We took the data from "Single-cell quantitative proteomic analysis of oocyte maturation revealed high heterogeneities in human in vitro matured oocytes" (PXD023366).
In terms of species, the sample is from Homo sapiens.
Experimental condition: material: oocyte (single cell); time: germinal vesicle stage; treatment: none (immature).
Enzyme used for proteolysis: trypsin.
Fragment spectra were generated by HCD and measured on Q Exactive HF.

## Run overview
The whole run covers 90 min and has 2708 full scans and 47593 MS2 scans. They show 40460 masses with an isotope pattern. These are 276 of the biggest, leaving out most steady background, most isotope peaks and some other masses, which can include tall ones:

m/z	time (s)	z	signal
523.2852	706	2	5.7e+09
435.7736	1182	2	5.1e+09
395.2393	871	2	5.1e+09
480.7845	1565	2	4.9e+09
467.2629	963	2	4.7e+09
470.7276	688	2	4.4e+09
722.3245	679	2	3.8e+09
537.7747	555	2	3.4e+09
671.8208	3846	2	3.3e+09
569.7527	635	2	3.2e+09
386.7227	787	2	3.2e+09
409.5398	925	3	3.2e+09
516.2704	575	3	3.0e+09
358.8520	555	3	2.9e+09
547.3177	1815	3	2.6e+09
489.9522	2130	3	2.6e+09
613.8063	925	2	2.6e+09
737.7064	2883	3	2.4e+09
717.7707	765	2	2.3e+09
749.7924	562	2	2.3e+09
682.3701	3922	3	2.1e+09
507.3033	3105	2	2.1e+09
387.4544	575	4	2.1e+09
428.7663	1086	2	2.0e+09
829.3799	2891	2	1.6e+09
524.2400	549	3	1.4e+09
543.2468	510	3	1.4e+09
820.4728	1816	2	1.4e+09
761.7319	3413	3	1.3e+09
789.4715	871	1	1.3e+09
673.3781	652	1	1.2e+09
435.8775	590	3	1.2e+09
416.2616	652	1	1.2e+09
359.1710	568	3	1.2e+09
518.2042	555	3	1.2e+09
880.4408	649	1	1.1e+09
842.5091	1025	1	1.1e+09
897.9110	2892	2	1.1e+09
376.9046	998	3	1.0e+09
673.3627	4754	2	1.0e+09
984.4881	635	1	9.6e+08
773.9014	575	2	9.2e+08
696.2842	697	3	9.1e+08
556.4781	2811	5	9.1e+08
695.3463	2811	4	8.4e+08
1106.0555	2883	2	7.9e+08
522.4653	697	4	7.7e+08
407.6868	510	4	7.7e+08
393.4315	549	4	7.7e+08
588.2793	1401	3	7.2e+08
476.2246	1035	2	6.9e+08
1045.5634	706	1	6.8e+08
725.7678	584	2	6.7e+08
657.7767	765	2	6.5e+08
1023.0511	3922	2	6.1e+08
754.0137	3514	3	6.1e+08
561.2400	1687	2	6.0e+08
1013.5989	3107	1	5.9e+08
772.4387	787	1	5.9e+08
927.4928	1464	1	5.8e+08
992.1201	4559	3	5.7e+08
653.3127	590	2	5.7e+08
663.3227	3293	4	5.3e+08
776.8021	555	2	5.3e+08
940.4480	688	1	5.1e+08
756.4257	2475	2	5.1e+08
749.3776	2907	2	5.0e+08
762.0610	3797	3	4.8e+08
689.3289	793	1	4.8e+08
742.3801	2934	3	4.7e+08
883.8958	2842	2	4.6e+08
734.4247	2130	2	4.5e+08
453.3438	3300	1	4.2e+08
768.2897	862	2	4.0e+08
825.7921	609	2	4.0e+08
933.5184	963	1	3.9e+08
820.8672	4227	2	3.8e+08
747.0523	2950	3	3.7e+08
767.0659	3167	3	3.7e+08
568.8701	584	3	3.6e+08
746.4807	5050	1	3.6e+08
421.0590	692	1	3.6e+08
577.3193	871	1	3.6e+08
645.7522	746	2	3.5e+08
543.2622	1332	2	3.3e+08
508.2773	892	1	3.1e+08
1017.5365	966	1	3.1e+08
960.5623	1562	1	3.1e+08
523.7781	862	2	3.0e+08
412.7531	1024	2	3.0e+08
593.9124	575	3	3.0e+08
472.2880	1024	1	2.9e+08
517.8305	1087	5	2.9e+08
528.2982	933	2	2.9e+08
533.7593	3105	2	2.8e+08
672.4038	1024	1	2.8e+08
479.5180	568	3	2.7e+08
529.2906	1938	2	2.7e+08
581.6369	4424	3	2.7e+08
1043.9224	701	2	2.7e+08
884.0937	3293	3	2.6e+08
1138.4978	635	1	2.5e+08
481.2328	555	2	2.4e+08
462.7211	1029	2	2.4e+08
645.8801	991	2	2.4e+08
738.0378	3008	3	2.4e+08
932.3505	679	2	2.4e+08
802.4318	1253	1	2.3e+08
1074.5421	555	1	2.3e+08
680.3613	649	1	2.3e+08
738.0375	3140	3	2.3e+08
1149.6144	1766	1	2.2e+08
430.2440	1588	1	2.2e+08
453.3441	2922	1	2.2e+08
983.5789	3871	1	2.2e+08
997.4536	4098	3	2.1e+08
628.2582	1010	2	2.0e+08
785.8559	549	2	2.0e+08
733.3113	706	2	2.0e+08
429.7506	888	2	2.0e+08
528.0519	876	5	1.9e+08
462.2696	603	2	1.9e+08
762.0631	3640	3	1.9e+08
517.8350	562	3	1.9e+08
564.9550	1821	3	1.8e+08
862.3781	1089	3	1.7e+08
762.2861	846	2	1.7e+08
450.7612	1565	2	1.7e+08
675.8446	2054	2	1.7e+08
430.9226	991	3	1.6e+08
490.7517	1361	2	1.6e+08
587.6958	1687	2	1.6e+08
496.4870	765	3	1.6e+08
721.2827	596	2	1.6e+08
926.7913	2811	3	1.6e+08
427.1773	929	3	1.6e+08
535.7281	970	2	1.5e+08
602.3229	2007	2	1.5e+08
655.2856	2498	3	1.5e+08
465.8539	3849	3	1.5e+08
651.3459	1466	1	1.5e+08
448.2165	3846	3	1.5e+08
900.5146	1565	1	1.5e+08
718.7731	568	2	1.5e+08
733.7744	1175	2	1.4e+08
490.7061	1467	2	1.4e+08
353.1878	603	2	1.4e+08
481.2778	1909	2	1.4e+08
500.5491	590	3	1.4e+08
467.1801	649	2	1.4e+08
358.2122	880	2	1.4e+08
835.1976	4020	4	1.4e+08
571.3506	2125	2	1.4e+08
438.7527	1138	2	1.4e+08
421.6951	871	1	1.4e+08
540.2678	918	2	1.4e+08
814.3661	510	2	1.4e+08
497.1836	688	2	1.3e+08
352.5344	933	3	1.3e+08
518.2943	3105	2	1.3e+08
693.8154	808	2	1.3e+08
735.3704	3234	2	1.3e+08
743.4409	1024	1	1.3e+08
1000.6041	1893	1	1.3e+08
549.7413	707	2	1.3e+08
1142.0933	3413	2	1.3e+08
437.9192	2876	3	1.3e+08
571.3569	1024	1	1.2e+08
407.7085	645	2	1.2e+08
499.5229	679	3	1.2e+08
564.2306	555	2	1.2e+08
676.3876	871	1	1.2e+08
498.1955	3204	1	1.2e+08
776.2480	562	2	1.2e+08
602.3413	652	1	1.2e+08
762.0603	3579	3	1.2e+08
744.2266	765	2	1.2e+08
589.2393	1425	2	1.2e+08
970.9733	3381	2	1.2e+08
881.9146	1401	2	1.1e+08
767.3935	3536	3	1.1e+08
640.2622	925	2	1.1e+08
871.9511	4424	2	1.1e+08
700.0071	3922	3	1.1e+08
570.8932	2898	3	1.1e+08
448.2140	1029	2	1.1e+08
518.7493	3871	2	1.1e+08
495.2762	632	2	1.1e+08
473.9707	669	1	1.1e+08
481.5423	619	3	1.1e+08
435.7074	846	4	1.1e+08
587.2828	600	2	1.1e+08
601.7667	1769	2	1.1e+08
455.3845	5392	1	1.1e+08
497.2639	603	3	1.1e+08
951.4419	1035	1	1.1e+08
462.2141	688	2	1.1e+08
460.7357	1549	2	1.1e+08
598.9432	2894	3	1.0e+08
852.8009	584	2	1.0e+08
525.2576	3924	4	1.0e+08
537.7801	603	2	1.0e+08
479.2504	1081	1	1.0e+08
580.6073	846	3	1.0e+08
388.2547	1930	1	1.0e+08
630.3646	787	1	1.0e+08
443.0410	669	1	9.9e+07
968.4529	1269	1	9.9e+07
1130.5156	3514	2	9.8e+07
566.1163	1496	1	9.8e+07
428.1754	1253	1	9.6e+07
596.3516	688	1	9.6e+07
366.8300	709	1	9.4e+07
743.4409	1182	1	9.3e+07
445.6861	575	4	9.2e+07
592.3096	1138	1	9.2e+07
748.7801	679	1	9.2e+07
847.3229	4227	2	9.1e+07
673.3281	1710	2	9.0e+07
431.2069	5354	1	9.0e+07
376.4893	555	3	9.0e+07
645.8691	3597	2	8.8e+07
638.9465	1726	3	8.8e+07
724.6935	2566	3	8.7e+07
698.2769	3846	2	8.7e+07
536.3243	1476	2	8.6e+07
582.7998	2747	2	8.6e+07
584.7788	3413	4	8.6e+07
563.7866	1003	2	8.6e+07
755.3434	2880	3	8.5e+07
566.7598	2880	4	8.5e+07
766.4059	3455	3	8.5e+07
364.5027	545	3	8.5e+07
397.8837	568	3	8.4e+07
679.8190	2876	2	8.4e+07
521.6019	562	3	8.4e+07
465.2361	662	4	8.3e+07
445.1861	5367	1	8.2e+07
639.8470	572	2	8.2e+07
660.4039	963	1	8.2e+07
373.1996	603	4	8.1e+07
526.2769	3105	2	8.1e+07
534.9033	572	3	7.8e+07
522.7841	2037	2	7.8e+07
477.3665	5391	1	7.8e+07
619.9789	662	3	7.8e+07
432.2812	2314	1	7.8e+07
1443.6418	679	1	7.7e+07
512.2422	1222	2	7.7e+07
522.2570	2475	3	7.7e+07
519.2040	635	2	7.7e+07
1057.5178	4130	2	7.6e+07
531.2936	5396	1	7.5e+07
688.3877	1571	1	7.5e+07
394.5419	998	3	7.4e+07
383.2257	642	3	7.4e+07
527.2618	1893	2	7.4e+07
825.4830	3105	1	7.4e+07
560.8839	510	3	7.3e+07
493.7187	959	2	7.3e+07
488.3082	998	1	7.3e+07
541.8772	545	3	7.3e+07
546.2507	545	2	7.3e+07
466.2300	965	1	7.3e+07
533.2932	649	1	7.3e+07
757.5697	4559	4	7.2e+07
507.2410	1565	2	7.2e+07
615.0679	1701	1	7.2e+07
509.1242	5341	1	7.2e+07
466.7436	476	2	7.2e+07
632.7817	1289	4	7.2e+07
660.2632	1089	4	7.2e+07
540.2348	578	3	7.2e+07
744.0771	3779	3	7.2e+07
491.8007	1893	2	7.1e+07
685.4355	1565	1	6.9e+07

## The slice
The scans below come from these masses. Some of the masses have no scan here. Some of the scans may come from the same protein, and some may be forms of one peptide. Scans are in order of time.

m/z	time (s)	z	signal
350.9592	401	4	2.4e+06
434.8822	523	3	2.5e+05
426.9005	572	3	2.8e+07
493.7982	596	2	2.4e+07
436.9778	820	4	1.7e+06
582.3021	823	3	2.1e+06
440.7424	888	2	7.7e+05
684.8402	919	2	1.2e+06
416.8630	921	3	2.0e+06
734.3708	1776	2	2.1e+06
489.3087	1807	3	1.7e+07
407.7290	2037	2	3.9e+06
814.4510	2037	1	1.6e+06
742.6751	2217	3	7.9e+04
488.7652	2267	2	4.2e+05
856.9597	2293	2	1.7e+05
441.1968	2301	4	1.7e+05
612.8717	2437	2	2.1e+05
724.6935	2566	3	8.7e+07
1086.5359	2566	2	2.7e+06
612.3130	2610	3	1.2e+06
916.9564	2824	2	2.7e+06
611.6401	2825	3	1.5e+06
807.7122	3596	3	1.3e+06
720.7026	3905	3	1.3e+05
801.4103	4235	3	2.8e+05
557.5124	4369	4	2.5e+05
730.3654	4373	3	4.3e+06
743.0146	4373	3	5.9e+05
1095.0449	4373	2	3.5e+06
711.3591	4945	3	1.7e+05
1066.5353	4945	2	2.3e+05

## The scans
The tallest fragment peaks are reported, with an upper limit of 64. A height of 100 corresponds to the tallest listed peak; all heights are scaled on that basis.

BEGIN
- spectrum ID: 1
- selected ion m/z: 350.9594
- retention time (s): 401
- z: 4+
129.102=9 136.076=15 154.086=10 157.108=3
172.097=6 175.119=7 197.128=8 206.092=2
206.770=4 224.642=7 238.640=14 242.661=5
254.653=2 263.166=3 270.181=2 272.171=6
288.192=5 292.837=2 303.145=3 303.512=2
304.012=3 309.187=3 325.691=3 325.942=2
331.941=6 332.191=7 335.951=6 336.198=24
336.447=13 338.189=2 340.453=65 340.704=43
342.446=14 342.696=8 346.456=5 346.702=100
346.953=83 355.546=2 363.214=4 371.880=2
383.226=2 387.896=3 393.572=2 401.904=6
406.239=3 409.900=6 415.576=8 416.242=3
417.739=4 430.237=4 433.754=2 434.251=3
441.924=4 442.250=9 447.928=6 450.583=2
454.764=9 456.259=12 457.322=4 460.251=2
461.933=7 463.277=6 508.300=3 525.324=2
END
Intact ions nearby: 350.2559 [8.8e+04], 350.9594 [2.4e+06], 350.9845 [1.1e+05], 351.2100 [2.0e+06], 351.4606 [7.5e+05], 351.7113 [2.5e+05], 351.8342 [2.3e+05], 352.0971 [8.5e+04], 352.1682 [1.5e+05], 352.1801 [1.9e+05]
Assignments:
175.119	y1 +R
272.171	y2 +P
525.324	y4 +PR
263.166	y4^2+
463.277	y7^2+ +PFR
309.187	y7^3+
238.640	b3^2+ +YRR
292.837	b6^3+ +PFR
157.108	y1-H2O
508.300	y4-NH3
254.653	y4-NH3^2+
406.239	y6-NH3^2+
454.764	y7-NH3^2+
303.145	b2-NH3
430.237	b6-NH3^2+
346.456	precursor-H2O^4+
346.702	precursor-NH3^4+
136.076	immonium Y
346.953	precursor-NH3^4+ isotope
Possible identities:
1) YRRPFRPRPR, 90%

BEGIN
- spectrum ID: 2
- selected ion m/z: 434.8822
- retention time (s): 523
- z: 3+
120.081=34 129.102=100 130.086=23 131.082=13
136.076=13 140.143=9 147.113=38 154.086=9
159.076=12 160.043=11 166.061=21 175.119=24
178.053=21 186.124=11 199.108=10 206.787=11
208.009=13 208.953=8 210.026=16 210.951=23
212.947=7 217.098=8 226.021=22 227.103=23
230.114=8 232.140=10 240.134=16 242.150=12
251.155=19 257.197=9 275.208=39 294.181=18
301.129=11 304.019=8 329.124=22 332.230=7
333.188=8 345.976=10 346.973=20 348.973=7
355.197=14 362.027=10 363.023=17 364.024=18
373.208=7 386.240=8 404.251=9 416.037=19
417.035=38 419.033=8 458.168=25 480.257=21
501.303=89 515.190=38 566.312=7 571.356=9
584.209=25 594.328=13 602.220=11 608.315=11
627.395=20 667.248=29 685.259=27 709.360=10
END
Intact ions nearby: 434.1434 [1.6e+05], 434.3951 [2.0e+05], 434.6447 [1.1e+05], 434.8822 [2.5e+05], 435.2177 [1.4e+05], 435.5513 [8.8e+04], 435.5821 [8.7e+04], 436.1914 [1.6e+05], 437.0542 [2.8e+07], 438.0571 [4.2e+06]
Assignments:
147.113	y1 +K
275.208	y2 +K
404.251	y3 +E
501.303	y4 +P
251.155	y4^2+
166.061	b1 +(fo)-H
329.124	b2 +Y
458.168	b3 +E
515.190	b4 +G
602.220	b5 +S
129.102	y1-H2O
130.086	y1-NH3
257.197	y2-H2O
386.240	y3-H2O
242.150	y4-H2O^2+
584.209	b5-H2O
685.259	b6-H2O
301.129	a2
355.197	int(PEK)
136.076	immonium Y
Possible identities:
1) (fo)-HYEGSTVPEKK, 90%

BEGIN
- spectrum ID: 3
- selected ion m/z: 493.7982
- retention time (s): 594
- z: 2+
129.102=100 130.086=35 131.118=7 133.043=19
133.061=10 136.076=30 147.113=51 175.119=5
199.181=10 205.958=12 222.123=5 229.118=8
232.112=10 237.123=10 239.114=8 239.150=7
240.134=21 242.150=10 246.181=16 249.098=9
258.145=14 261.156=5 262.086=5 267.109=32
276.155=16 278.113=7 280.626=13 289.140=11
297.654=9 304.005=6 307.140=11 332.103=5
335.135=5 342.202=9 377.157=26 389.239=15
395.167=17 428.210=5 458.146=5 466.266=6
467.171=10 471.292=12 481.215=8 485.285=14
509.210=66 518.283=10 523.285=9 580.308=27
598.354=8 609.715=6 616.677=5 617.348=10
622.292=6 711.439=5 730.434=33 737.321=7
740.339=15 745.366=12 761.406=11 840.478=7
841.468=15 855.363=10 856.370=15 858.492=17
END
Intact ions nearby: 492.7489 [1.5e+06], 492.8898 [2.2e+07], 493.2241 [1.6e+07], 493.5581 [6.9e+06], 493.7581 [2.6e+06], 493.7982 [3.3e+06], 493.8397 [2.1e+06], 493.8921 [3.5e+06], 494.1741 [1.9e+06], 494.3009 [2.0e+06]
Assignments:
147.113	y1 +K
276.155	y2 +E
389.239	y3 +I
518.283	y4 +E
617.348	y5 +V
730.434	y6 +L
858.492	y7 +Q
598.354	b5
711.439	b6 +I
840.478	b7 +E
129.102	y1-H2O
130.086	y1-NH3
258.145	y2-H2O
841.468	y7-NH3
239.150	b2-H2O
240.134	b2-NH3
485.285	precursor-NH3^2+
342.202	int(LVE)
Possible identities:
1) KQLVEIEK, 99%
Likely also present: HEQNIDC(cam)GGGYVK (3+), giving y2 246.181, b2 267.109, b3 395.167, y4 466.266, b4 509.210, y5 523.285, y6 580.308, b5 622.292, b6 737.321, y7 740.339, y8 855.363

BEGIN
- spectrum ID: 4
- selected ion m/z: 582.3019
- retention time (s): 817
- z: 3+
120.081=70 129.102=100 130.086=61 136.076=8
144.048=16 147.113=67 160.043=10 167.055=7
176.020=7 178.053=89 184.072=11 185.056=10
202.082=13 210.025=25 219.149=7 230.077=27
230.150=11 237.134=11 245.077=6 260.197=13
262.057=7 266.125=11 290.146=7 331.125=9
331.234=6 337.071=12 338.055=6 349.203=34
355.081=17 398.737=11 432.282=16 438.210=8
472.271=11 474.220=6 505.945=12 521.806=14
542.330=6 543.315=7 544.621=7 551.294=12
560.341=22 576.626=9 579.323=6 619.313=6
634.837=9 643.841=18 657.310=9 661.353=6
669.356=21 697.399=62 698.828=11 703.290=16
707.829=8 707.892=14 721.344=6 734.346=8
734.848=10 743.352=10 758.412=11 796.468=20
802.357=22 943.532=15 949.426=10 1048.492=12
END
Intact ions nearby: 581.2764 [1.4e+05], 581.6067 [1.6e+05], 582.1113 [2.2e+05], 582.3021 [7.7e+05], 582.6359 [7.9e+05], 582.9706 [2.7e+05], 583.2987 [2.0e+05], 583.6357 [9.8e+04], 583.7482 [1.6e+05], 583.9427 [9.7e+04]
Assignments:
147.113	y1 +K
260.197	y2 +I
331.234	y3 +A
432.282	y4 +T
560.341	y5 +Q
697.399	y6 +H
349.203	y6^2+
796.468	y7 +V
398.737	y7^2+
943.532	y8 +F
472.271	y8^2+
521.806	y9^2+ +V
579.323	y10^2+ +D
643.841	y11^2+ +E
707.892	y12^2+ +K
758.412	y13^2+ +T
505.945	y13^3+
230.077	b2 +ND
331.125	b3 +T
703.290	b6 +KED
802.357	b7 +V
949.426	b8 +F
1048.492	b9 +V
657.310	b11^2+ +HQ
707.829	b12^2+ +T
743.352	b13^2+ +A
129.102	y1-H2O
130.086	y1-NH3
542.330	y5-H2O
543.315	y5-NH3
634.837	y11-H2O^2+
698.828	b12-H2O^2+
734.346	b13-H2O^2+
202.082	a2
576.626	precursor-NH3^3+
230.150	int(TK)
237.134	int(VH)
245.077	int(ED)
266.125	int(HQ)
438.210	int(HQTA)
474.220	int(DTKE)
120.081	immonium F
734.848	b13-H2O^2+ isotope
Possible identities:
1) NDTKEDVFVHQTAIK, 99%

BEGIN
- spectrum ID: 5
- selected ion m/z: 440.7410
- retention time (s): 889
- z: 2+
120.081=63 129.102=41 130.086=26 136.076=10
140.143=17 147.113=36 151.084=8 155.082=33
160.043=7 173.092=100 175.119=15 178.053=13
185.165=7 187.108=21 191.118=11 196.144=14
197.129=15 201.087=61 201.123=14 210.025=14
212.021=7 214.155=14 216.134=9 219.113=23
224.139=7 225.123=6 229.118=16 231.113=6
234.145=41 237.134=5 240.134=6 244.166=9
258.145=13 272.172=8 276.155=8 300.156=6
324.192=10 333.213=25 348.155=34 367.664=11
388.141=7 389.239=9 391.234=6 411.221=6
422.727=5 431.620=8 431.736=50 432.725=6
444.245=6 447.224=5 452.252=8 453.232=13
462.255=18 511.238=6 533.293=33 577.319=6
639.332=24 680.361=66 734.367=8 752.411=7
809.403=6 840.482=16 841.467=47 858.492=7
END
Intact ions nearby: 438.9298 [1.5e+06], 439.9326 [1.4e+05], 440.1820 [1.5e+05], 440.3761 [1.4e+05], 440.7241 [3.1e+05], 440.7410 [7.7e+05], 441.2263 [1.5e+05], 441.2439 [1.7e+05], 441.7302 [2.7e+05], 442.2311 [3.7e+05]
Compared with scan 3, the neutral mass is about 106.11 Da lighter. Recurring here: scan 3's y1, y2 and y3. Moved by the same mass: scan 3's b7 to 734.367 (b6 here).
Assignments:
147.113	y1 +K
276.155	y2 +E
389.239	y3 +I
639.332	y5 +VE(na)
752.411	y6 +L
734.367	b6
129.102	y1-H2O
130.086	y1-NH3
258.145	y2-H2O
224.139	b2-H2O
225.123	b2-NH3
324.192	b3-NH3
214.155	a2
431.736	precursor-H2O^2+
Possible identities:
1) QLVEIEK with a sodium ion in place of a proton (+21.982 Da); the site is not settled, 90%

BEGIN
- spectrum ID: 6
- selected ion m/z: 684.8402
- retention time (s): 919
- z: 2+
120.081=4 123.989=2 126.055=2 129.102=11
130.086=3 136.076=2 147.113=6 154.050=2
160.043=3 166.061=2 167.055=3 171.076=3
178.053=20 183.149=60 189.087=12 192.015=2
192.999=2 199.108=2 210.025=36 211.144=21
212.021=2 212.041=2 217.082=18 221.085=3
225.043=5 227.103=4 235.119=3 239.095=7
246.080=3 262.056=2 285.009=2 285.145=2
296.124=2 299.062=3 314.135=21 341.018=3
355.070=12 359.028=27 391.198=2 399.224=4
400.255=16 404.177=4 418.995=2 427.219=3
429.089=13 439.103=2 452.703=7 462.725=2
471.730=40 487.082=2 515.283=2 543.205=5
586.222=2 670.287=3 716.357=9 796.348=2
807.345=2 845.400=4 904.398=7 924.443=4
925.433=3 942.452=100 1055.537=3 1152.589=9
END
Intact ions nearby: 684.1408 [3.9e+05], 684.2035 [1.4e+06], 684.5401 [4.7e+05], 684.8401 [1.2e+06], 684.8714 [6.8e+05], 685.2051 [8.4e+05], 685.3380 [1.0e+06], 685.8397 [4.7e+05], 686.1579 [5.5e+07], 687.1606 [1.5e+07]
Assignments:
147.113	y1 +K
400.255	y4 +GPV
515.283	y5 +D
716.357	y7 +SN
845.400	y8 +E
942.452	y9 +P
471.730	y9^2+
1055.537	y10 +I
1152.589	y11 +P
217.082	b2 +SE
314.135	b3 +P
427.219	b4 +I
129.102	y1-H2O
130.086	y1-NH3
924.443	y9-H2O
925.433	y9-NH3
462.725	y9-H2O^2+
296.124	b3-H2O
189.087	a2
399.224	a4
183.149	int(PI-CO)
199.108	int(EP-CO)
211.144	int(PI)
227.103	int(EP)
543.205	int(PESND)
Possible identities:
1) SEPIPESNDGPVK, 99%

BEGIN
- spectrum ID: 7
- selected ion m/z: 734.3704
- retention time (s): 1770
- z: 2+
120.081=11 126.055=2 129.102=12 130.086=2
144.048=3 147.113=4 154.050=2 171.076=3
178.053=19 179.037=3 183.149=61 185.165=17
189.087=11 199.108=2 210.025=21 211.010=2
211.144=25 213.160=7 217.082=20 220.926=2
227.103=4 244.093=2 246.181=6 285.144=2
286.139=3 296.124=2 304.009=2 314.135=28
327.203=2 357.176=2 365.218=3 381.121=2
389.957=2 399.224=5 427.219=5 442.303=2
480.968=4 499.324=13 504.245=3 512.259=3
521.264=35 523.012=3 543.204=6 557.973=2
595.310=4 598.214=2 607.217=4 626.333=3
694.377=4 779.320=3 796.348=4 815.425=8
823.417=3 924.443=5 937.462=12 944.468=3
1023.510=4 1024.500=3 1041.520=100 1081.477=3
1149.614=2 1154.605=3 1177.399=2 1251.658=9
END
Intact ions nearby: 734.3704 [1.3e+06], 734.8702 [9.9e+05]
Compared with scan 6, the neutral mass is about 99.06 Da heavier. Recurring here: that scan's b2, b3 and b4. Moved by the same mass, divided by the ion's charge: scan 6's y4 to 499.324 (y5 here), y7 to 815.425 (y8 here), y8 to 944.468 (y9 here), y9 to 1041.520 (y10 here), y9^2+ to 521.264 (y10^2+ here).
Assignments:
246.181	y2 +KV
442.303	y4 +PV
499.324	y5 +G
815.425	y8 +SND
944.468	y9 +E
1041.520	y10 +P
521.264	y10^2+
1154.605	y11 +I
1251.658	y12 +P
626.333	y12^2+
217.082	b2 +SE
314.135	b3 +P
427.219	b4 +I
1023.510	y10-H2O
1024.500	y10-NH3
512.259	y10-H2O^2+
296.124	b3-H2O
189.087	a2
286.139	a3
399.224	a4
183.149	int(PI-CO)
199.108	int(EP-CO)
211.144	int(PI)
227.103	int(EP)
543.204	int(PESND)
Possible identities:
1) SEPIPESNDGPVKV, 99%

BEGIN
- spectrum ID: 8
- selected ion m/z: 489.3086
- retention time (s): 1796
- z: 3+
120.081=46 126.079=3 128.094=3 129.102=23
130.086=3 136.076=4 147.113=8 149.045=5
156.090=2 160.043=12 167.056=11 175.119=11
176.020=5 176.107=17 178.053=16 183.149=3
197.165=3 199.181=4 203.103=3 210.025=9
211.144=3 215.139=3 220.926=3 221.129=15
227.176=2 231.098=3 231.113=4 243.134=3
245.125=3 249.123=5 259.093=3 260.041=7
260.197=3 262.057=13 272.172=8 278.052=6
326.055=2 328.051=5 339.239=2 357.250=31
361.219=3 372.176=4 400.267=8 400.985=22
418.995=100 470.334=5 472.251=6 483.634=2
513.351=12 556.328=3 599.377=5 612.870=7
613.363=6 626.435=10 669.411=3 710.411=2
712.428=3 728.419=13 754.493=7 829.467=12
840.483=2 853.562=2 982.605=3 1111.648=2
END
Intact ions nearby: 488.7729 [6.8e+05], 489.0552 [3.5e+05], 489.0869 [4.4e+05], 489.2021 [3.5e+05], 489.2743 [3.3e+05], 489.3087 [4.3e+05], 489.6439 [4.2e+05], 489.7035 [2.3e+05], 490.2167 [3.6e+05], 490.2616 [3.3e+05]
Assignments:
175.119	y1 +R
272.172	y2 +P
400.267	y3 +K
513.351	y4 +L
626.435	y5 +L
754.493	y6 +Q
853.562	y7 +V
982.605	y8 +E
1111.648	y9 +E
556.328	y9^2+
612.870	y10^2+ +L
669.411	y11^2+ +L
712.428	b6
840.483	b7 +Q
483.634	precursor-NH3^3+
Possible identities:
1) KLLEEVQLLKPR, 99%
Likely also present: FTEEIPLK (2+), giving y1 147.113, b2 249.123, y2 260.197, y3 357.250, y4 470.334, y5 599.377, y6 728.419, y7 829.467

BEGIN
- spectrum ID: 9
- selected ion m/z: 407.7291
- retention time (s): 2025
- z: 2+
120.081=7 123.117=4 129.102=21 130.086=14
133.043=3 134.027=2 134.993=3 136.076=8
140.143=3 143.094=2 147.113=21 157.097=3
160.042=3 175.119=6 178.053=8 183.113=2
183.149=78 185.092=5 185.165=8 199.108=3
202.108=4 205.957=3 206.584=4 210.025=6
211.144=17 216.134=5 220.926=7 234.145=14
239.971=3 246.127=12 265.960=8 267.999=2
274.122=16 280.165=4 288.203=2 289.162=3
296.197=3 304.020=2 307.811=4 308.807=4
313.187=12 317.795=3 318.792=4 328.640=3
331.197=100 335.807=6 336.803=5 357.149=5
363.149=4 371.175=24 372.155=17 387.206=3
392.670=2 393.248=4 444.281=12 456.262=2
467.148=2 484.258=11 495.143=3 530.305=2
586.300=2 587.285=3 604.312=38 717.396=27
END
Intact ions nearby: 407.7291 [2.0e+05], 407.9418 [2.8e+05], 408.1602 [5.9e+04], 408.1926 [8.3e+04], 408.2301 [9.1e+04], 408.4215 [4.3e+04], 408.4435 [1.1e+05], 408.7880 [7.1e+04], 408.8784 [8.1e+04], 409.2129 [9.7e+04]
Assignments:
147.113	y1 +K
234.145	y2 +S
331.197	y3 +P
444.281	y4 +L
604.312	y5 +C(cam)
717.396	y6 +I
211.144	b2 +PI
371.175	b3 +C(cam)
484.258	b4 +L
129.102	y1-H2O
130.086	y1-NH3
216.134	y2-H2O
313.187	y3-H2O
586.300	y5-H2O
587.285	y5-NH3
183.149	a2
456.262	a4
157.097	int(PS-CO)
185.092	int(PS)
246.127	int(IC(cam)-CO)
274.122	int(IC(cam))
387.206	int(IC(cam)L)
133.043	immonium C(cam)
Possible identities:
1) PIC(cam)LPSK, 99%

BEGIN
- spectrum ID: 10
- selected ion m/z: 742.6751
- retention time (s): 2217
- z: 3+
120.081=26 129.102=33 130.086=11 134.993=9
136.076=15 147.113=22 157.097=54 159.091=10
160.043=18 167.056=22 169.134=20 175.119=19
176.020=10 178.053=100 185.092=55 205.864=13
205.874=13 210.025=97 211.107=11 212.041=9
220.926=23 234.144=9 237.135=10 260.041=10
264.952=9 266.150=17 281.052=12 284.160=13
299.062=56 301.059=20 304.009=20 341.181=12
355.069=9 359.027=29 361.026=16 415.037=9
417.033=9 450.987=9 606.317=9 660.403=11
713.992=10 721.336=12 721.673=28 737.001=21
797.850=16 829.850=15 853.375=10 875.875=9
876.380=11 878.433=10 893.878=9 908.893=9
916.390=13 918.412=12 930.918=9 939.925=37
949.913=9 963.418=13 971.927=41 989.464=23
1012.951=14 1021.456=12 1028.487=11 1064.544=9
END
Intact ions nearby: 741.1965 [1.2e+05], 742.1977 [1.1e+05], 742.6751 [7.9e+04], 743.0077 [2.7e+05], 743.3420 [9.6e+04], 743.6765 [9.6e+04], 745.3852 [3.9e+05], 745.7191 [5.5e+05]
Assignments:
147.113	y1 +K
234.144	y2 +S
829.850	y14^2+
893.878	y15^2+ +Q
971.927	y17^2+ +GV
1021.456	y18^2+ +V
185.092	b2 +SP
284.160	b3 +V
341.181	b4 +G
129.102	y1-H2O
130.086	y1-NH3
939.925	y17-CH4SO^2+
963.418	y17-NH3^2+
989.464	y18-CH4SO^2+
1012.951	y18-NH3^2+
266.150	b3-H2O
157.097	a2
721.336	precursor-CH4SO^3+
737.001	precursor-NH3^3+
120.081	immonium F
721.673	precursor-CH4SO^3+ isotope
Possible identities:
1) SPVGVQPILNEHTFC(cam)AGM(ox)SK, carrying a potassium ion in place of a proton (+37.956 Da) at an undetermined site, 35%

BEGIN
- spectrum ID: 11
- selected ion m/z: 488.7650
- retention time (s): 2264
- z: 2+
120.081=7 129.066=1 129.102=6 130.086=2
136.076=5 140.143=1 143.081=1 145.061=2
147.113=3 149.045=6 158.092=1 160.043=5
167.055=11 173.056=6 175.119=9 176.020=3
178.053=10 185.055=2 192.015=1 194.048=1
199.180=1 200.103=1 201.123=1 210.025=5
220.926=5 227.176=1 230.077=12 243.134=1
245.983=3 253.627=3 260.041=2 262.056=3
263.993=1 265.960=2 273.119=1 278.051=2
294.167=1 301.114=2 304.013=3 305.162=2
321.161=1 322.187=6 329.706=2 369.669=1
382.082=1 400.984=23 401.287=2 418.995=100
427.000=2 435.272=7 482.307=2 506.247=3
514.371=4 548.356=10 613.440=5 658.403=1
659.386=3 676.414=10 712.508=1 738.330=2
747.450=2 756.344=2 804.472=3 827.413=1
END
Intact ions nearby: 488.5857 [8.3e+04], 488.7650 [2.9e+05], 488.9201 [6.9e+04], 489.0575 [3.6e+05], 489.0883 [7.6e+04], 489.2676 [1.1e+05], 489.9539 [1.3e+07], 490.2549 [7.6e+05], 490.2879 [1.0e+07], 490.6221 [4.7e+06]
Assignments:
175.119	y1 +R
322.187	y2 +F
435.272	y3 +L
548.356	y4 +L
676.414	y5 +Q
747.450	y6 +A
804.472	y7 +G
173.056	b2 +DG
230.077	b3 +G
301.114	b4 +A
158.092	y1-NH3
305.162	y2-NH3
659.386	y5-NH3
145.061	a2
273.119	a4
120.081	immonium F
Possible identities:
1) DGGAQLLFR, 99%

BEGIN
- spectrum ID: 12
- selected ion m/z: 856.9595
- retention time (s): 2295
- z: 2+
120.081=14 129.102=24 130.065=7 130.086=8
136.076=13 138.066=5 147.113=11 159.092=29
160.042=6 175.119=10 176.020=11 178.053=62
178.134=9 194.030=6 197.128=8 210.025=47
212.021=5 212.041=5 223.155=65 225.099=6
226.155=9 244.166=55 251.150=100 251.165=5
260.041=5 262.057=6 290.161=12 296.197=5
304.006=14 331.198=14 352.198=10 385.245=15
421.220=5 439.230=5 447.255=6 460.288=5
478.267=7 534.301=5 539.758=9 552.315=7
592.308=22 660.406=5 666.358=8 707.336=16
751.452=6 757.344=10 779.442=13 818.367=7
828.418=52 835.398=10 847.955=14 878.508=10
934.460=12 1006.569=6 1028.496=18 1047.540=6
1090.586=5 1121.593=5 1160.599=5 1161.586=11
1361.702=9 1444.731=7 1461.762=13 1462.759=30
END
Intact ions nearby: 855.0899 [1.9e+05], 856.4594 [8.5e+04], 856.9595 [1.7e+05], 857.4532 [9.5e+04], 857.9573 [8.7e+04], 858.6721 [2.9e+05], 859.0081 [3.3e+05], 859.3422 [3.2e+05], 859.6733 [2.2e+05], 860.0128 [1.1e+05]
Assignments:
147.113	y1 +K
244.166	y2 +P
331.198	y3 +S
478.267	y4 +F
592.308	y5 +N
707.336	y6 +N(deam)
835.398	y7 +Q
934.460	y8 +V
1047.540	y9 +L
1161.586	y10 +N
1361.702	y12 +SL
1462.759	y13 +T
251.150	b2 +HL
352.198	b3 +T
439.230	b4 +S
552.315	b5 +L
666.358	b6 +N
779.442	b7 +L
878.508	b8 +V
1006.569	b9 +Q
1121.593	b10 +N(deam)
129.102	y1-H2O
130.086	y1-NH3
226.155	y2-H2O
818.367	y7-NH3
1444.731	y13-H2O
421.220	b4-H2O
534.301	b5-H2O
223.155	a2
847.955	precursor-H2O^2+
120.081	immonium F
Possible identities:
1) HLTSLNLVQN(deam)NFSPK, 90%

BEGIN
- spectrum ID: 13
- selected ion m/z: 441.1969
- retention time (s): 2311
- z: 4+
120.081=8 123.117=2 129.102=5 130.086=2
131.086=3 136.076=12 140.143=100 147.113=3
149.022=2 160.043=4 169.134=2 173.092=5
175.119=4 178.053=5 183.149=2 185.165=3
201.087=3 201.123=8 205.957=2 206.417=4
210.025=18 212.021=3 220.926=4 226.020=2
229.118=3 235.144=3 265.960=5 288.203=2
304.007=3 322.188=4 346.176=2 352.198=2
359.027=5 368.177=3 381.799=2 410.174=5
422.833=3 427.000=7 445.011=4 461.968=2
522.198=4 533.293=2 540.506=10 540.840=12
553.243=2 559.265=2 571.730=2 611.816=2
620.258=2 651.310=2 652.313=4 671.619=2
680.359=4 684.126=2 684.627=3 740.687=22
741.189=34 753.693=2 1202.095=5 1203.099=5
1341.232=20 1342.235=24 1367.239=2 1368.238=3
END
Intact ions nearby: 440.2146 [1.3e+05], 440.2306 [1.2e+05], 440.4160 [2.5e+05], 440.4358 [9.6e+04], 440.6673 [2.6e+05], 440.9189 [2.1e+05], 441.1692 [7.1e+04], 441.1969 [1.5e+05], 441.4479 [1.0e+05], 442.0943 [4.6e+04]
Assignments:
175.119	y1 +R
288.203	y2 +I
522.198	y8^2+
571.730	y9^2+ +V
620.258	y10^2+ +P
410.174	b3 +YVM(ox)
559.265	y4-NH3
346.176	b3-CH4SO
235.144	a2
136.076	immonium Y
Possible identities:
1) YVM(ox)LPVADQDQC(cam)IR plus a calcium ion in place of two protons (+37.947 Da), site not determined, 40%

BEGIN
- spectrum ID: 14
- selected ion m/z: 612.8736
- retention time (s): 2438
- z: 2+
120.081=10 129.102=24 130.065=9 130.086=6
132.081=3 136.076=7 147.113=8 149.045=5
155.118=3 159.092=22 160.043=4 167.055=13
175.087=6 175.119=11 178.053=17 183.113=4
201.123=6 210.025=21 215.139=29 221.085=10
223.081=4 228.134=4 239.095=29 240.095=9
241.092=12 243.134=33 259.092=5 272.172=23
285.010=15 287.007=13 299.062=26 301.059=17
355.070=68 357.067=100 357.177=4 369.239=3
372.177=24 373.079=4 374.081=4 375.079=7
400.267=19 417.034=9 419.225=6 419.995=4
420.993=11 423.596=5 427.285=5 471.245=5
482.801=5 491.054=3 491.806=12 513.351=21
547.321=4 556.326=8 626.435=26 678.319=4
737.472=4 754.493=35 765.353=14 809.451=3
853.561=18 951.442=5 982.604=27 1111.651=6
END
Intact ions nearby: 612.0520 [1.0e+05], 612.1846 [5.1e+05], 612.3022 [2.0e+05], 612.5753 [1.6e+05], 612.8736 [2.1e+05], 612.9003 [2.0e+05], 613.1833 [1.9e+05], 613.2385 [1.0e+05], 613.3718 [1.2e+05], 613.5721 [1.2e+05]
Compared with scan 8, the neutral mass is about 241.17 Da lighter. The peaks in common include scan 8's y3, y4, y5, y6, y7, y8, y9 and y9^2+. Shifted by that mass: that scan's b6 to 471.245 (b4 here).
Assignments:
175.119	y1 +R
272.172	y2 +P
400.267	y3 +K
513.351	y4 +L
626.435	y5 +L
754.493	y6 +Q
853.561	y7 +V
427.285	y7^2+
982.604	y8 +E
491.806	y8^2+
1111.651	y9 +E
556.326	y9^2+
243.134	b2 +LE
372.177	b3 +E
471.245	b4 +V
737.472	y6-NH3
369.239	y6-NH3^2+
482.801	y8-H2O^2+
547.321	y9-H2O^2+
215.139	a2
357.177	int(EVQ)
Possible identities:
1) LEEVQLLKPR, 99%

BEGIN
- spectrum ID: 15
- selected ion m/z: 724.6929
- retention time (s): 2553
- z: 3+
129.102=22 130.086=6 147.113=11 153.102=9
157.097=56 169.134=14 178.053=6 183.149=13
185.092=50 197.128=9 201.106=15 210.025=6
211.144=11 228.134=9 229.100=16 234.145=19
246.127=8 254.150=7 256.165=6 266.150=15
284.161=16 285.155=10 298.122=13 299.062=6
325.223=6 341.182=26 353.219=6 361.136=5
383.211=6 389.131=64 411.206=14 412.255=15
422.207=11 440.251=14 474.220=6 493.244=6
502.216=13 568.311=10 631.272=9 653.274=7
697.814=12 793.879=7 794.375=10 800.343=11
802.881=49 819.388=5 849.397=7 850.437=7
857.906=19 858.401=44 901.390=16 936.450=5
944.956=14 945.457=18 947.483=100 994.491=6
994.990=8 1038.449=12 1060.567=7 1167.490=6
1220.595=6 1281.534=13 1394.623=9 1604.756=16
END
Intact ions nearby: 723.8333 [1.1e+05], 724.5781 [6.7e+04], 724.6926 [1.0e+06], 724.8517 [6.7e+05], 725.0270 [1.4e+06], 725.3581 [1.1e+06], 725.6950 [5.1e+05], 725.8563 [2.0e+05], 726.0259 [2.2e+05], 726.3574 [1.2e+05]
Assignments:
147.113	y1 +K
234.145	y2 +S
422.207	y4 +GM
493.244	y5 +A
653.274	y6 +C(cam)
800.343	y7 +F
901.390	y8 +T
1038.449	y9 +H
1167.490	y10 +E
1281.534	y11 +N
1394.623	y12 +L
697.814	y12^2+
1604.756	y14 +PI
802.881	y14^2+
944.956	y17^2+ +GVQ
994.491	y18^2+ +V
185.092	b2 +SP
284.161	b3 +V
341.182	b4 +G
440.251	b5 +V
568.311	b6 +Q
129.102	y1-H2O
130.086	y1-NH3
793.879	y14-H2O^2+
794.375	y14-NH3^2+
857.906	y15-H2O^2+
858.401	y15-NH3^2+
936.450	y17-NH3^2+
266.150	b3-H2O
157.097	a2
256.165	a3
412.255	a5
169.134	int(PV-CO)
183.149	int(PI-CO)
197.128	int(PV)
211.144	int(PI)
228.134	int(VQ)
254.150	int(PVG)
285.155	int(GVQ)
353.219	int(PVGV)
945.457	y17^2+ isotope
994.990	y18^2+ isotope
Possible identities:
1) SPVGVQPILNEHTFC(cam)AGMSK, 99%

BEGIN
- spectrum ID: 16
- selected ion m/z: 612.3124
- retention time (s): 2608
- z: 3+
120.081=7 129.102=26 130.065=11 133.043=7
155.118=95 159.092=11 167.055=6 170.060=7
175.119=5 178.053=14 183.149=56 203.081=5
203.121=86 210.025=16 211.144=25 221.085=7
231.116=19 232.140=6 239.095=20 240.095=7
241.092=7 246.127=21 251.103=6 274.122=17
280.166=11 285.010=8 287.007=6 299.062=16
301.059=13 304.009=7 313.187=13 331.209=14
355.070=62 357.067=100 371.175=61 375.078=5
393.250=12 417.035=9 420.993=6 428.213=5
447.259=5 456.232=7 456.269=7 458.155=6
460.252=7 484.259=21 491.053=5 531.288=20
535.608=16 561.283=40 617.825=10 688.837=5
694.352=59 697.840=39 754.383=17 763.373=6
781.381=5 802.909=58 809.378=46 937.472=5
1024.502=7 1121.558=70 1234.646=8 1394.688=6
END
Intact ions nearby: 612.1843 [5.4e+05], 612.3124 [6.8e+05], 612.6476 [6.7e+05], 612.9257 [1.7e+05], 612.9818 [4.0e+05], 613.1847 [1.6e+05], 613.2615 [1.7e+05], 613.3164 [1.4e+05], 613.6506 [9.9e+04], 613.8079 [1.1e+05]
Assignments:
175.119	y1 +R
232.140	y2 +G
331.209	y3 +V
460.252	y4 +E
531.288	y5 +A
694.352	y6 +Y
809.378	y7 +D
937.472	y8 +K
1024.502	y9 +S
1121.558	y10 +P
561.283	y10^2+
1234.646	y11 +L
617.825	y11^2+
697.840	y12^2+ +C(cam)
754.383	y13^2+ +I
802.909	y14^2+ +P
535.608	y14^3+
231.116	b2 +VM
688.837	y12-H2O^2+
203.121	a2
183.149	int(PI-CO)
211.144	int(PI)
246.127	int(IC(cam)-CO)
274.122	int(IC(cam))
313.187	int(PSK)
371.175	int(PIC(cam))
428.213	int(PSKD)
484.259	int(PIC(cam)L)
133.043	immonium C(cam)
Possible identities:
1) VMPIC(cam)LPSKDYAEVGR, 99%

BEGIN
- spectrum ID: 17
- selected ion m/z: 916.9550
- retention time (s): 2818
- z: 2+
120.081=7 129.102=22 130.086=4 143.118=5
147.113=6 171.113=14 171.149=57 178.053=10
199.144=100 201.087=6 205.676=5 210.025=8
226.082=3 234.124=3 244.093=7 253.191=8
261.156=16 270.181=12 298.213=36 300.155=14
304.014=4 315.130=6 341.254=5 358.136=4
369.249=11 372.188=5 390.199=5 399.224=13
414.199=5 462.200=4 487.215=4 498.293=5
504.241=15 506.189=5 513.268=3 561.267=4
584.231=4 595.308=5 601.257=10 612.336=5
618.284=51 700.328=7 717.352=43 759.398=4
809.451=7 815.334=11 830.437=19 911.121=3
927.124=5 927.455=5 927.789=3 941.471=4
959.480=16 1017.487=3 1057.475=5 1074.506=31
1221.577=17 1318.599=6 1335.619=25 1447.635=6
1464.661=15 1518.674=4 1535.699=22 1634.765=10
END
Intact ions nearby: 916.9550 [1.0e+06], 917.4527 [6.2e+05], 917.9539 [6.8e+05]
Assignments:
147.113	y1 +K
261.156	y2 +N
390.199	y3 +E
504.241	y4 +N
618.284	y5 +N
717.352	y6 +V
830.437	y7 +I
959.480	y8 +E
1074.506	y9 +D
1221.577	y10 +F
1335.619	y11 +N
1464.661	y12 +E
1535.699	y13 +A
1634.765	y14 +V
199.144	b2 +VV
298.213	b3 +V
369.249	b4 +A
498.293	b5 +E
612.336	b6 +N
759.398	b7 +F
129.102	y1-H2O
130.086	y1-NH3
372.188	y3-H2O
487.215	y4-NH3
601.257	y5-NH3
700.328	y6-NH3
941.471	y8-H2O
1057.475	y9-NH3
1318.599	y11-NH3
1447.635	y12-NH3
1518.674	y13-NH3
595.308	b6-NH3
171.149	a2
341.254	a4
143.118	int(VA-CO)
171.113	int(VA)
201.087	int(AE)
226.082	int(EN-H2O)
244.093	int(EN)
270.181	int(VVA)
300.155	int(VAE)
315.130	int(AEN)
358.136	int(NNE)
399.224	int(VVAE)
414.199	int(VAEN)
462.200	int(AENF)
506.189	int(ENFD)
120.081	immonium F
Possible identities:
1) VVVAENFDEIVNNENK, 99%

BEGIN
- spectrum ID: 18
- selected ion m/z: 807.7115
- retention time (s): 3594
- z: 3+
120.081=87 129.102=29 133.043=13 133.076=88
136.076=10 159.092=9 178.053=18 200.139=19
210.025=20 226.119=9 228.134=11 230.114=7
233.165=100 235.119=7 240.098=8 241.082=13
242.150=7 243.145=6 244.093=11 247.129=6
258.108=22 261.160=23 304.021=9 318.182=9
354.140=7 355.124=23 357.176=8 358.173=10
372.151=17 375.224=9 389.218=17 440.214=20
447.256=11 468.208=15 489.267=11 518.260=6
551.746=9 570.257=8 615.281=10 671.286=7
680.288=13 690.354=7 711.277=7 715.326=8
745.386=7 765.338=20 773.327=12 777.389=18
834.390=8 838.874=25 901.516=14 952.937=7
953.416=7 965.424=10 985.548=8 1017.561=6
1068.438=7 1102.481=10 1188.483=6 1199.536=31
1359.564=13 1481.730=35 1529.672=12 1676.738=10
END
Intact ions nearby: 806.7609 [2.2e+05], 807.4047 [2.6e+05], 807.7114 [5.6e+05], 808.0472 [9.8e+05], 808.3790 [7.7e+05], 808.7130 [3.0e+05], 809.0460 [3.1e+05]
Assignments:
247.129	y2 +DL
375.224	y3 +K
489.267	y4 +N
834.390	y7 +TED
965.424	y8 +M
1102.481	y9 +H
551.746	y9^2+
1199.536	y10 +P
1359.564	y11 +C(cam)
680.288	y11^2+
1529.672	y13 +GI
765.338	y13^2+
1676.738	y14 +F
838.874	y14^2+
261.160	b2 +FI
389.218	b3 +Q
518.260	b4 +E
745.386	b6 +NI
715.326	y6-H2O
671.286	y11-H2O^2+
615.281	b5-NH3
233.165	a2
200.139	int(NI-CO)
228.134	int(NI)
230.114	int(QE-CO)
235.119	int(PH)
240.098	int(QE-H2O)
242.150	int(IQ)
243.145	int(NK)
244.093	int(EN)
258.108	int(QE)
318.182	int(IFG)
354.140	int(QEN-H2O)
357.176	int(ENI)
358.173	int(DNK)
372.151	int(QEN)
711.277	int(PHMTED)
120.081	immonium F
133.043	immonium C(cam)
Possible identities:
1) FIQENIFGIC(cam)PHMTEDNKDL, 99%

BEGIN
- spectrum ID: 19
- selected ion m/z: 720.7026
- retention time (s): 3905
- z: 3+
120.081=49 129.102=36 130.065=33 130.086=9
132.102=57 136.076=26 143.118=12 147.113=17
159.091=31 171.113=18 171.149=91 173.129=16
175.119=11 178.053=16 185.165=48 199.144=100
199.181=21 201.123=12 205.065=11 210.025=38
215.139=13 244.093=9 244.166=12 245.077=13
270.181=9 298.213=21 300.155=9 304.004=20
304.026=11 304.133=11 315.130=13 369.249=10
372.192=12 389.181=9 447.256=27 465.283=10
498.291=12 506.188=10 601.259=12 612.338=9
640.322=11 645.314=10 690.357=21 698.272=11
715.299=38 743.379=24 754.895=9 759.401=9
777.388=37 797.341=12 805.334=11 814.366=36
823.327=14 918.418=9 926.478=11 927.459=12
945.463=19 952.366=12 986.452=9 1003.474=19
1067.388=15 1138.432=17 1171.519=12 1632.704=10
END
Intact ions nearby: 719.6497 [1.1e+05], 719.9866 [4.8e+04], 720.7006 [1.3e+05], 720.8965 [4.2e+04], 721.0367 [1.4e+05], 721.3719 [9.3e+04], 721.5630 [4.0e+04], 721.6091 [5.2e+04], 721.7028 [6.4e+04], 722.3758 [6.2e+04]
Against scan 17, the neutral mass is about 327.19 Da heavier. Recurring here: that scan's b2, b3, b4, b5, b6 and b7. Moved by the same mass: that scan's y5 to 945.463 (y8 here).
Assignments:
132.102	y1 +L
945.463	y8
199.144	b2 +VV
298.213	b3 +V
369.249	b4 +A
498.291	b5 +E
612.338	b6 +N
759.401	b7 +F
1003.474	b9 +DE
927.459	y8-H2O
986.452	b9-NH3
171.149	a2
270.181	int(VVA)
300.155	int(VAE)
315.130	int(AEN)
506.188	int(ENFD)
120.081	immonium F
Possible identities:
1) VVVAENFDEIVNNENKDVL, 99%

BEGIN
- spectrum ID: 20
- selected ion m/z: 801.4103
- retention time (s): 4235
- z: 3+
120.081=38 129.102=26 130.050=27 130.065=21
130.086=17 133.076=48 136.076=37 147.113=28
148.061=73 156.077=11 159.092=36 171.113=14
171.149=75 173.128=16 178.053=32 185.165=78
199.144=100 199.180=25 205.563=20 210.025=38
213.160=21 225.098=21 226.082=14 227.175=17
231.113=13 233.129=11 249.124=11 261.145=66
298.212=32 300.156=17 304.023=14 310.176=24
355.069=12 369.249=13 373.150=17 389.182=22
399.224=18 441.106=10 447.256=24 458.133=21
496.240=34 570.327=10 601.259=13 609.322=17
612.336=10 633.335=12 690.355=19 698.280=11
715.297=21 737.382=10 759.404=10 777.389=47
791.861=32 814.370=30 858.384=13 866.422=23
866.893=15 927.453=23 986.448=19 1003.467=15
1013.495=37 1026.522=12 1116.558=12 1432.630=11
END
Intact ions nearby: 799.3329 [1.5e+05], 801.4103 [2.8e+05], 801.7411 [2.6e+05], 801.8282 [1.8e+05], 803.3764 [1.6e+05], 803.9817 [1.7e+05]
Compared with scan 19, the neutral mass is about 242.12 Da heavier. The peaks in common include that scan's b2, b3, b4, b6, b7 and b9.
Assignments:
148.061	y1 +E
261.145	y2 +I
199.144	b2 +VV
298.212	b3 +V
369.249	b4 +A
612.336	b6 +EN
759.404	b7 +F
1003.467	b9 +DE
1116.558	b10 +I
130.050	y1-H2O
986.448	b9-NH3
171.149	a2
300.156	int(VAE)
399.224	int(VVAE)
120.081	immonium F
Possible identities:
1) VVVAENFDEIVNNENKDVLIE, 90%

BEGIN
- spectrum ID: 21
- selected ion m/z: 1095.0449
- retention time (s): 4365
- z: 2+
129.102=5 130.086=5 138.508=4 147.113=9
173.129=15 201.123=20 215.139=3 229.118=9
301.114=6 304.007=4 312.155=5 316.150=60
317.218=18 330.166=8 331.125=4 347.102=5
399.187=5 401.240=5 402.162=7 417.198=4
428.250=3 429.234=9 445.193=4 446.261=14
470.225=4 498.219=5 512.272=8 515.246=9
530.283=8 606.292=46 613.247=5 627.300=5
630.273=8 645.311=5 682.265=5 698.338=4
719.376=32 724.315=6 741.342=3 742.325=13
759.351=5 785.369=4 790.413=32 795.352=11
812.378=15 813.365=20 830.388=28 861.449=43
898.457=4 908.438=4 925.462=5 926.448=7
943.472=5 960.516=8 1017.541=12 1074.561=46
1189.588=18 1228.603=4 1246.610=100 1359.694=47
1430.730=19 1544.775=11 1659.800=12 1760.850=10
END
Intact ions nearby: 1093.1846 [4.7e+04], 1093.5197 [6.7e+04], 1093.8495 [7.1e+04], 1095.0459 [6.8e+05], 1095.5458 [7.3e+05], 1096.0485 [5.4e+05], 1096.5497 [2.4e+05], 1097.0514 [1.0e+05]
Assignments:
147.113	y1 +K
317.218	y3 +GL
446.261	y4 +E
606.292	y5 +C(cam)
719.376	y6 +L
790.413	y7 +A
861.449	y8 +A
960.516	y9 +V
1017.541	y10 +G
1074.561	y11 +G
1189.588	y12 +D
1246.610	y13 +G
1359.694	y14 +L
1430.730	y15 +A
1544.775	y16 +N
1659.800	y17 +D
1760.850	y18 +T
201.123	b2 +SL
316.150	b3 +D
429.234	b4 +L
530.283	b5 +T
645.311	b6 +D
759.351	b7 +N
830.388	b8 +A
943.472	b9 +L
129.102	y1-H2O
130.086	y1-NH3
428.250	y4-H2O
1228.603	y13-H2O
512.272	b5-H2O
627.300	b6-H2O
741.342	b7-H2O
742.325	b7-NH3
812.378	b8-H2O
813.365	b8-NH3
925.462	b9-H2O
926.448	b9-NH3
173.129	a2
401.240	a4
215.139	int(LT)
229.118	int(LD)
301.114	int(DNA)
312.155	int(DLT-H2O)
330.166	int(DLT)
331.125	int(TDN)
347.102	int(C(cam)EG)
402.162	int(TDNA)
445.193	int(DLTD)
Possible identities:
1) SLDLTDNALGDGGVAALC(cam)EGLK, 99%

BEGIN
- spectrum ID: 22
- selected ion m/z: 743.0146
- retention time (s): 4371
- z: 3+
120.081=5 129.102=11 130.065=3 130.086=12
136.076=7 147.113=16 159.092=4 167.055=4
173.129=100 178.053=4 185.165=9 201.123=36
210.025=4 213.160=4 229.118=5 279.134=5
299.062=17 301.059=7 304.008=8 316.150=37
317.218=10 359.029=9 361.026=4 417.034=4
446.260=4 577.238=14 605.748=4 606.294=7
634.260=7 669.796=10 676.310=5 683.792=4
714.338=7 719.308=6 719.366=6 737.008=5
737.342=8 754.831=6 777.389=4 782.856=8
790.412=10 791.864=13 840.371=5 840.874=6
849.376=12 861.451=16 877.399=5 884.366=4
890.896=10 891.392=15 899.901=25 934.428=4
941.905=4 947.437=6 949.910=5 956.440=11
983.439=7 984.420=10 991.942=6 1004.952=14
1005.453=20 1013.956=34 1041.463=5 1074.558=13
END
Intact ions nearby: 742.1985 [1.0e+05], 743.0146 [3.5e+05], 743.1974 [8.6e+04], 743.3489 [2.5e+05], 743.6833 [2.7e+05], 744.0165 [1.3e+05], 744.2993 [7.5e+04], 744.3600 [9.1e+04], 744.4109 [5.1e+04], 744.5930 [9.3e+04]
Relative to scan 21, this peptide measures about 37.95 Da heavier. Recurring here: scan 21's b3, y1, y3, y4, y5, y7, y8 and y11.
Assignments:
147.113	y1 +K
317.218	y3 +GL
446.260	y4 +E
606.294	y5 +C(cam)
790.412	y7 +AL
861.451	y8 +A
1074.558	y11 +GGV
849.376	y17^2+
899.901	y18^2+ +T
956.440	y19^2+ +L
1013.956	y20^2+ +D
676.310	y20^3+
201.123	b2 +SL
316.150	b3 +D
129.102	y1-H2O
130.086	y1-NH3
840.371	y17-H2O^2+
890.896	y18-H2O^2+
891.392	y18-NH3^2+
947.437	y19-H2O^2+
1004.952	y20-H2O^2+
173.129	a2
737.008	precursor-H2O^3+
737.342	precursor-NH3^3+
229.118	int(LD)
840.874	y17-H2O^2+ isotope
1005.453	y20-H2O^2+ isotope
Possible identities:
1) SLDLTDNALGDGGVAALC(cam)EGLK + a calcium ion in place of two protons (+37.947 Da) (site open), 90%

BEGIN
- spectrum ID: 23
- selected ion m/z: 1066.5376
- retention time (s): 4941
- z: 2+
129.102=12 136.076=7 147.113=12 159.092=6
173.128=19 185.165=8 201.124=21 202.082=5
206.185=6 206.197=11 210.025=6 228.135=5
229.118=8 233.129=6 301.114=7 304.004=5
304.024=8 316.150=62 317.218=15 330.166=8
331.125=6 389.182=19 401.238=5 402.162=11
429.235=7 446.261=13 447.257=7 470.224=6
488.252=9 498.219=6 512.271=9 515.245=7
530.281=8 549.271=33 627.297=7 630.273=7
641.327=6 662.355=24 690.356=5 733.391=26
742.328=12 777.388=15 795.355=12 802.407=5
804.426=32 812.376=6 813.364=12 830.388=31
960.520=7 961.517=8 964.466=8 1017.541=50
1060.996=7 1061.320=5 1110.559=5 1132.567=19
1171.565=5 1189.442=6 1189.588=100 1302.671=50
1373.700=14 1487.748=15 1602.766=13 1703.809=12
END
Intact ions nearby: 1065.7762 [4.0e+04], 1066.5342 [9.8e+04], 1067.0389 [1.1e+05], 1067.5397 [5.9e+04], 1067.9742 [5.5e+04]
Relative to scan 21, the neutral mass is about 57.01 Da lighter. Recurring here: scan 21's b2, b3, b4, b5, b8, y1, y3 and y4. Shifted by that mass: that scan's y5 to 549.271, y6 to 662.355, y7 to 733.391, y8 to 804.426, y10 to 960.520.
Assignments:
147.113	y1 +K
317.218	y3 +GL
446.261	y4 +E
549.271	y5 +C
662.355	y6 +L
733.391	y7 +A
804.426	y8 +A
960.520	y10 +GV
1017.541	y11 +G
1132.567	y12 +D
1189.588	y13 +G
1302.671	y14 +L
1373.700	y15 +A
1487.748	y16 +N
1602.766	y17 +D
201.124	b2 +SL
316.150	b3 +D
429.235	b4 +L
530.281	b5 +T
830.388	b8 +DNA
129.102	y1-H2O
512.271	b5-H2O
627.297	b6-H2O
742.328	b7-NH3
812.376	b8-H2O
813.364	b8-NH3
173.128	a2
401.238	a4
228.135	int(GVA)
229.118	int(LD)
301.114	int(DNA)
330.166	int(DLT)
331.125	int(TDN)
402.162	int(TDNA)
961.517	y10 isotope
Possible identities:
1) SLDLTDNALGDGGVAALCEGLK, 99%

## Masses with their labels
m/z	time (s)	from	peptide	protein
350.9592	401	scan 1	YRRPFRPRPR	YBX2
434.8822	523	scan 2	(fo)-HYEGSTVPEKK	HP
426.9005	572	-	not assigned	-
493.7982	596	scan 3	KQLVEIEK	HP (or a close relative)
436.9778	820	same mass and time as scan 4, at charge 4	NDTKEDVFVHQTAIK	YBX2 (or a close relative)
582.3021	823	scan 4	NDTKEDVFVHQTAIK	YBX2 (or a close relative)
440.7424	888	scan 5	QLVEIEK + a sodium ion in place of a proton (+21.982 Da) (site open)	HP (or a close relative)
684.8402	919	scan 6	SEPIPESNDGPVK	PDIA3
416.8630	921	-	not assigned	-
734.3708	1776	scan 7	SEPIPESNDGPVKV	PDIA3
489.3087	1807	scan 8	KLLEEVQLLKPR	NLRP5
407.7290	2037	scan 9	PIC(cam)LPSK	HP (or a close relative)
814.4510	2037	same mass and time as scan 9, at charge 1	PIC(cam)LPSK	HP (or a close relative)
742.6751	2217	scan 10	SPVGVQPILNEHTFC(cam)AGM(ox)SK and a potassium ion in place of a proton (+37.956 Da), position not fixed by the fragments (only a guess)	HP, if the peptide is right
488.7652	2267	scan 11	DGGAQLLFR	ANO10
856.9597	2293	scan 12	HLTSLNLVQN(deam)NFSPK	NLRP5
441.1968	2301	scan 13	YVM(ox)LPVADQDQC(cam)IR with a calcium ion in place of two protons (+37.947 Da) (unlocalised) (only a guess)	HP, if the peptide is right
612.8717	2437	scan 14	LEEVQLLKPR	NLRP5
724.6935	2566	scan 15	SPVGVQPILNEHTFC(cam)AGMSK	HP
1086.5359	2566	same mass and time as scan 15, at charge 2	SPVGVQPILNEHTFC(cam)AGMSK	HP
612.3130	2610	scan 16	VMPIC(cam)LPSKDYAEVGR	HP
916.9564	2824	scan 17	VVVAENFDEIVNNENK	PDIA3
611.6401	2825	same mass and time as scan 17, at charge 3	VVVAENFDEIVNNENK	PDIA3
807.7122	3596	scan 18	FIQENIFGIC(cam)PHMTEDNKDL	PDIA3
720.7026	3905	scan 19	VVVAENFDEIVNNENKDVL	PDIA3
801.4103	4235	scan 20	VVVAENFDEIVNNENKDVLIE	PDIA3
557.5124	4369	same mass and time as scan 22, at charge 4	SLDLTDNALGDGGVAALC(cam)EGLK + a calcium ion in place of two protons (+37.947 Da) (site open)	NLRP5
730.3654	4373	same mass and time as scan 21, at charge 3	SLDLTDNALGDGGVAALC(cam)EGLK	NLRP5
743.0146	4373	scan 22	SLDLTDNALGDGGVAALC(cam)EGLK plus a calcium ion in place of two protons (+37.947 Da), site not determined	NLRP5
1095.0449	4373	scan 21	SLDLTDNALGDGGVAALC(cam)EGLK	NLRP5
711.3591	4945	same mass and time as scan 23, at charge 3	SLDLTDNALGDGGVAALCEGLK	NLRP5
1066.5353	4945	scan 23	SLDLTDNALGDGGVAALCEGLK	NLRP5

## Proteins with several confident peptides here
- Scans 1 and 4: 2 peptides of Y-box-binding protein 2 (YBX2, Q9Y2T7). These scans cover residues 113-127 and 281-290 of its 364 residues. 1 of the peptides could also come from a close relative.
- Scans 2, 3, 5, 9, 15 and 16: 6 peptides of Haptoglobin (HP, P00738). These scans cover residues 228-235, 262-277, 312-322 and 326-345 of its 406 residues. 3 of the peptides could also come from a close relative. Scans 10 and 13 may belong here too.
- Scans 6, 7, 17, 18, 19 and 20: 6 peptides of Protein disulfide-isomerase A3 (PDIA3, P30101). These scans cover residues 235-254 and 367-400 of its 505 residues.
- Scans 8, 12, 14, 21, 22 and 23: 4 peptides of NACHT, LRR and PYD domains-containing protein 5 (NLRP5, P59047). These scans cover residues 1069-1090, 1123-1137 and 1169-1180 of its 1200 residues.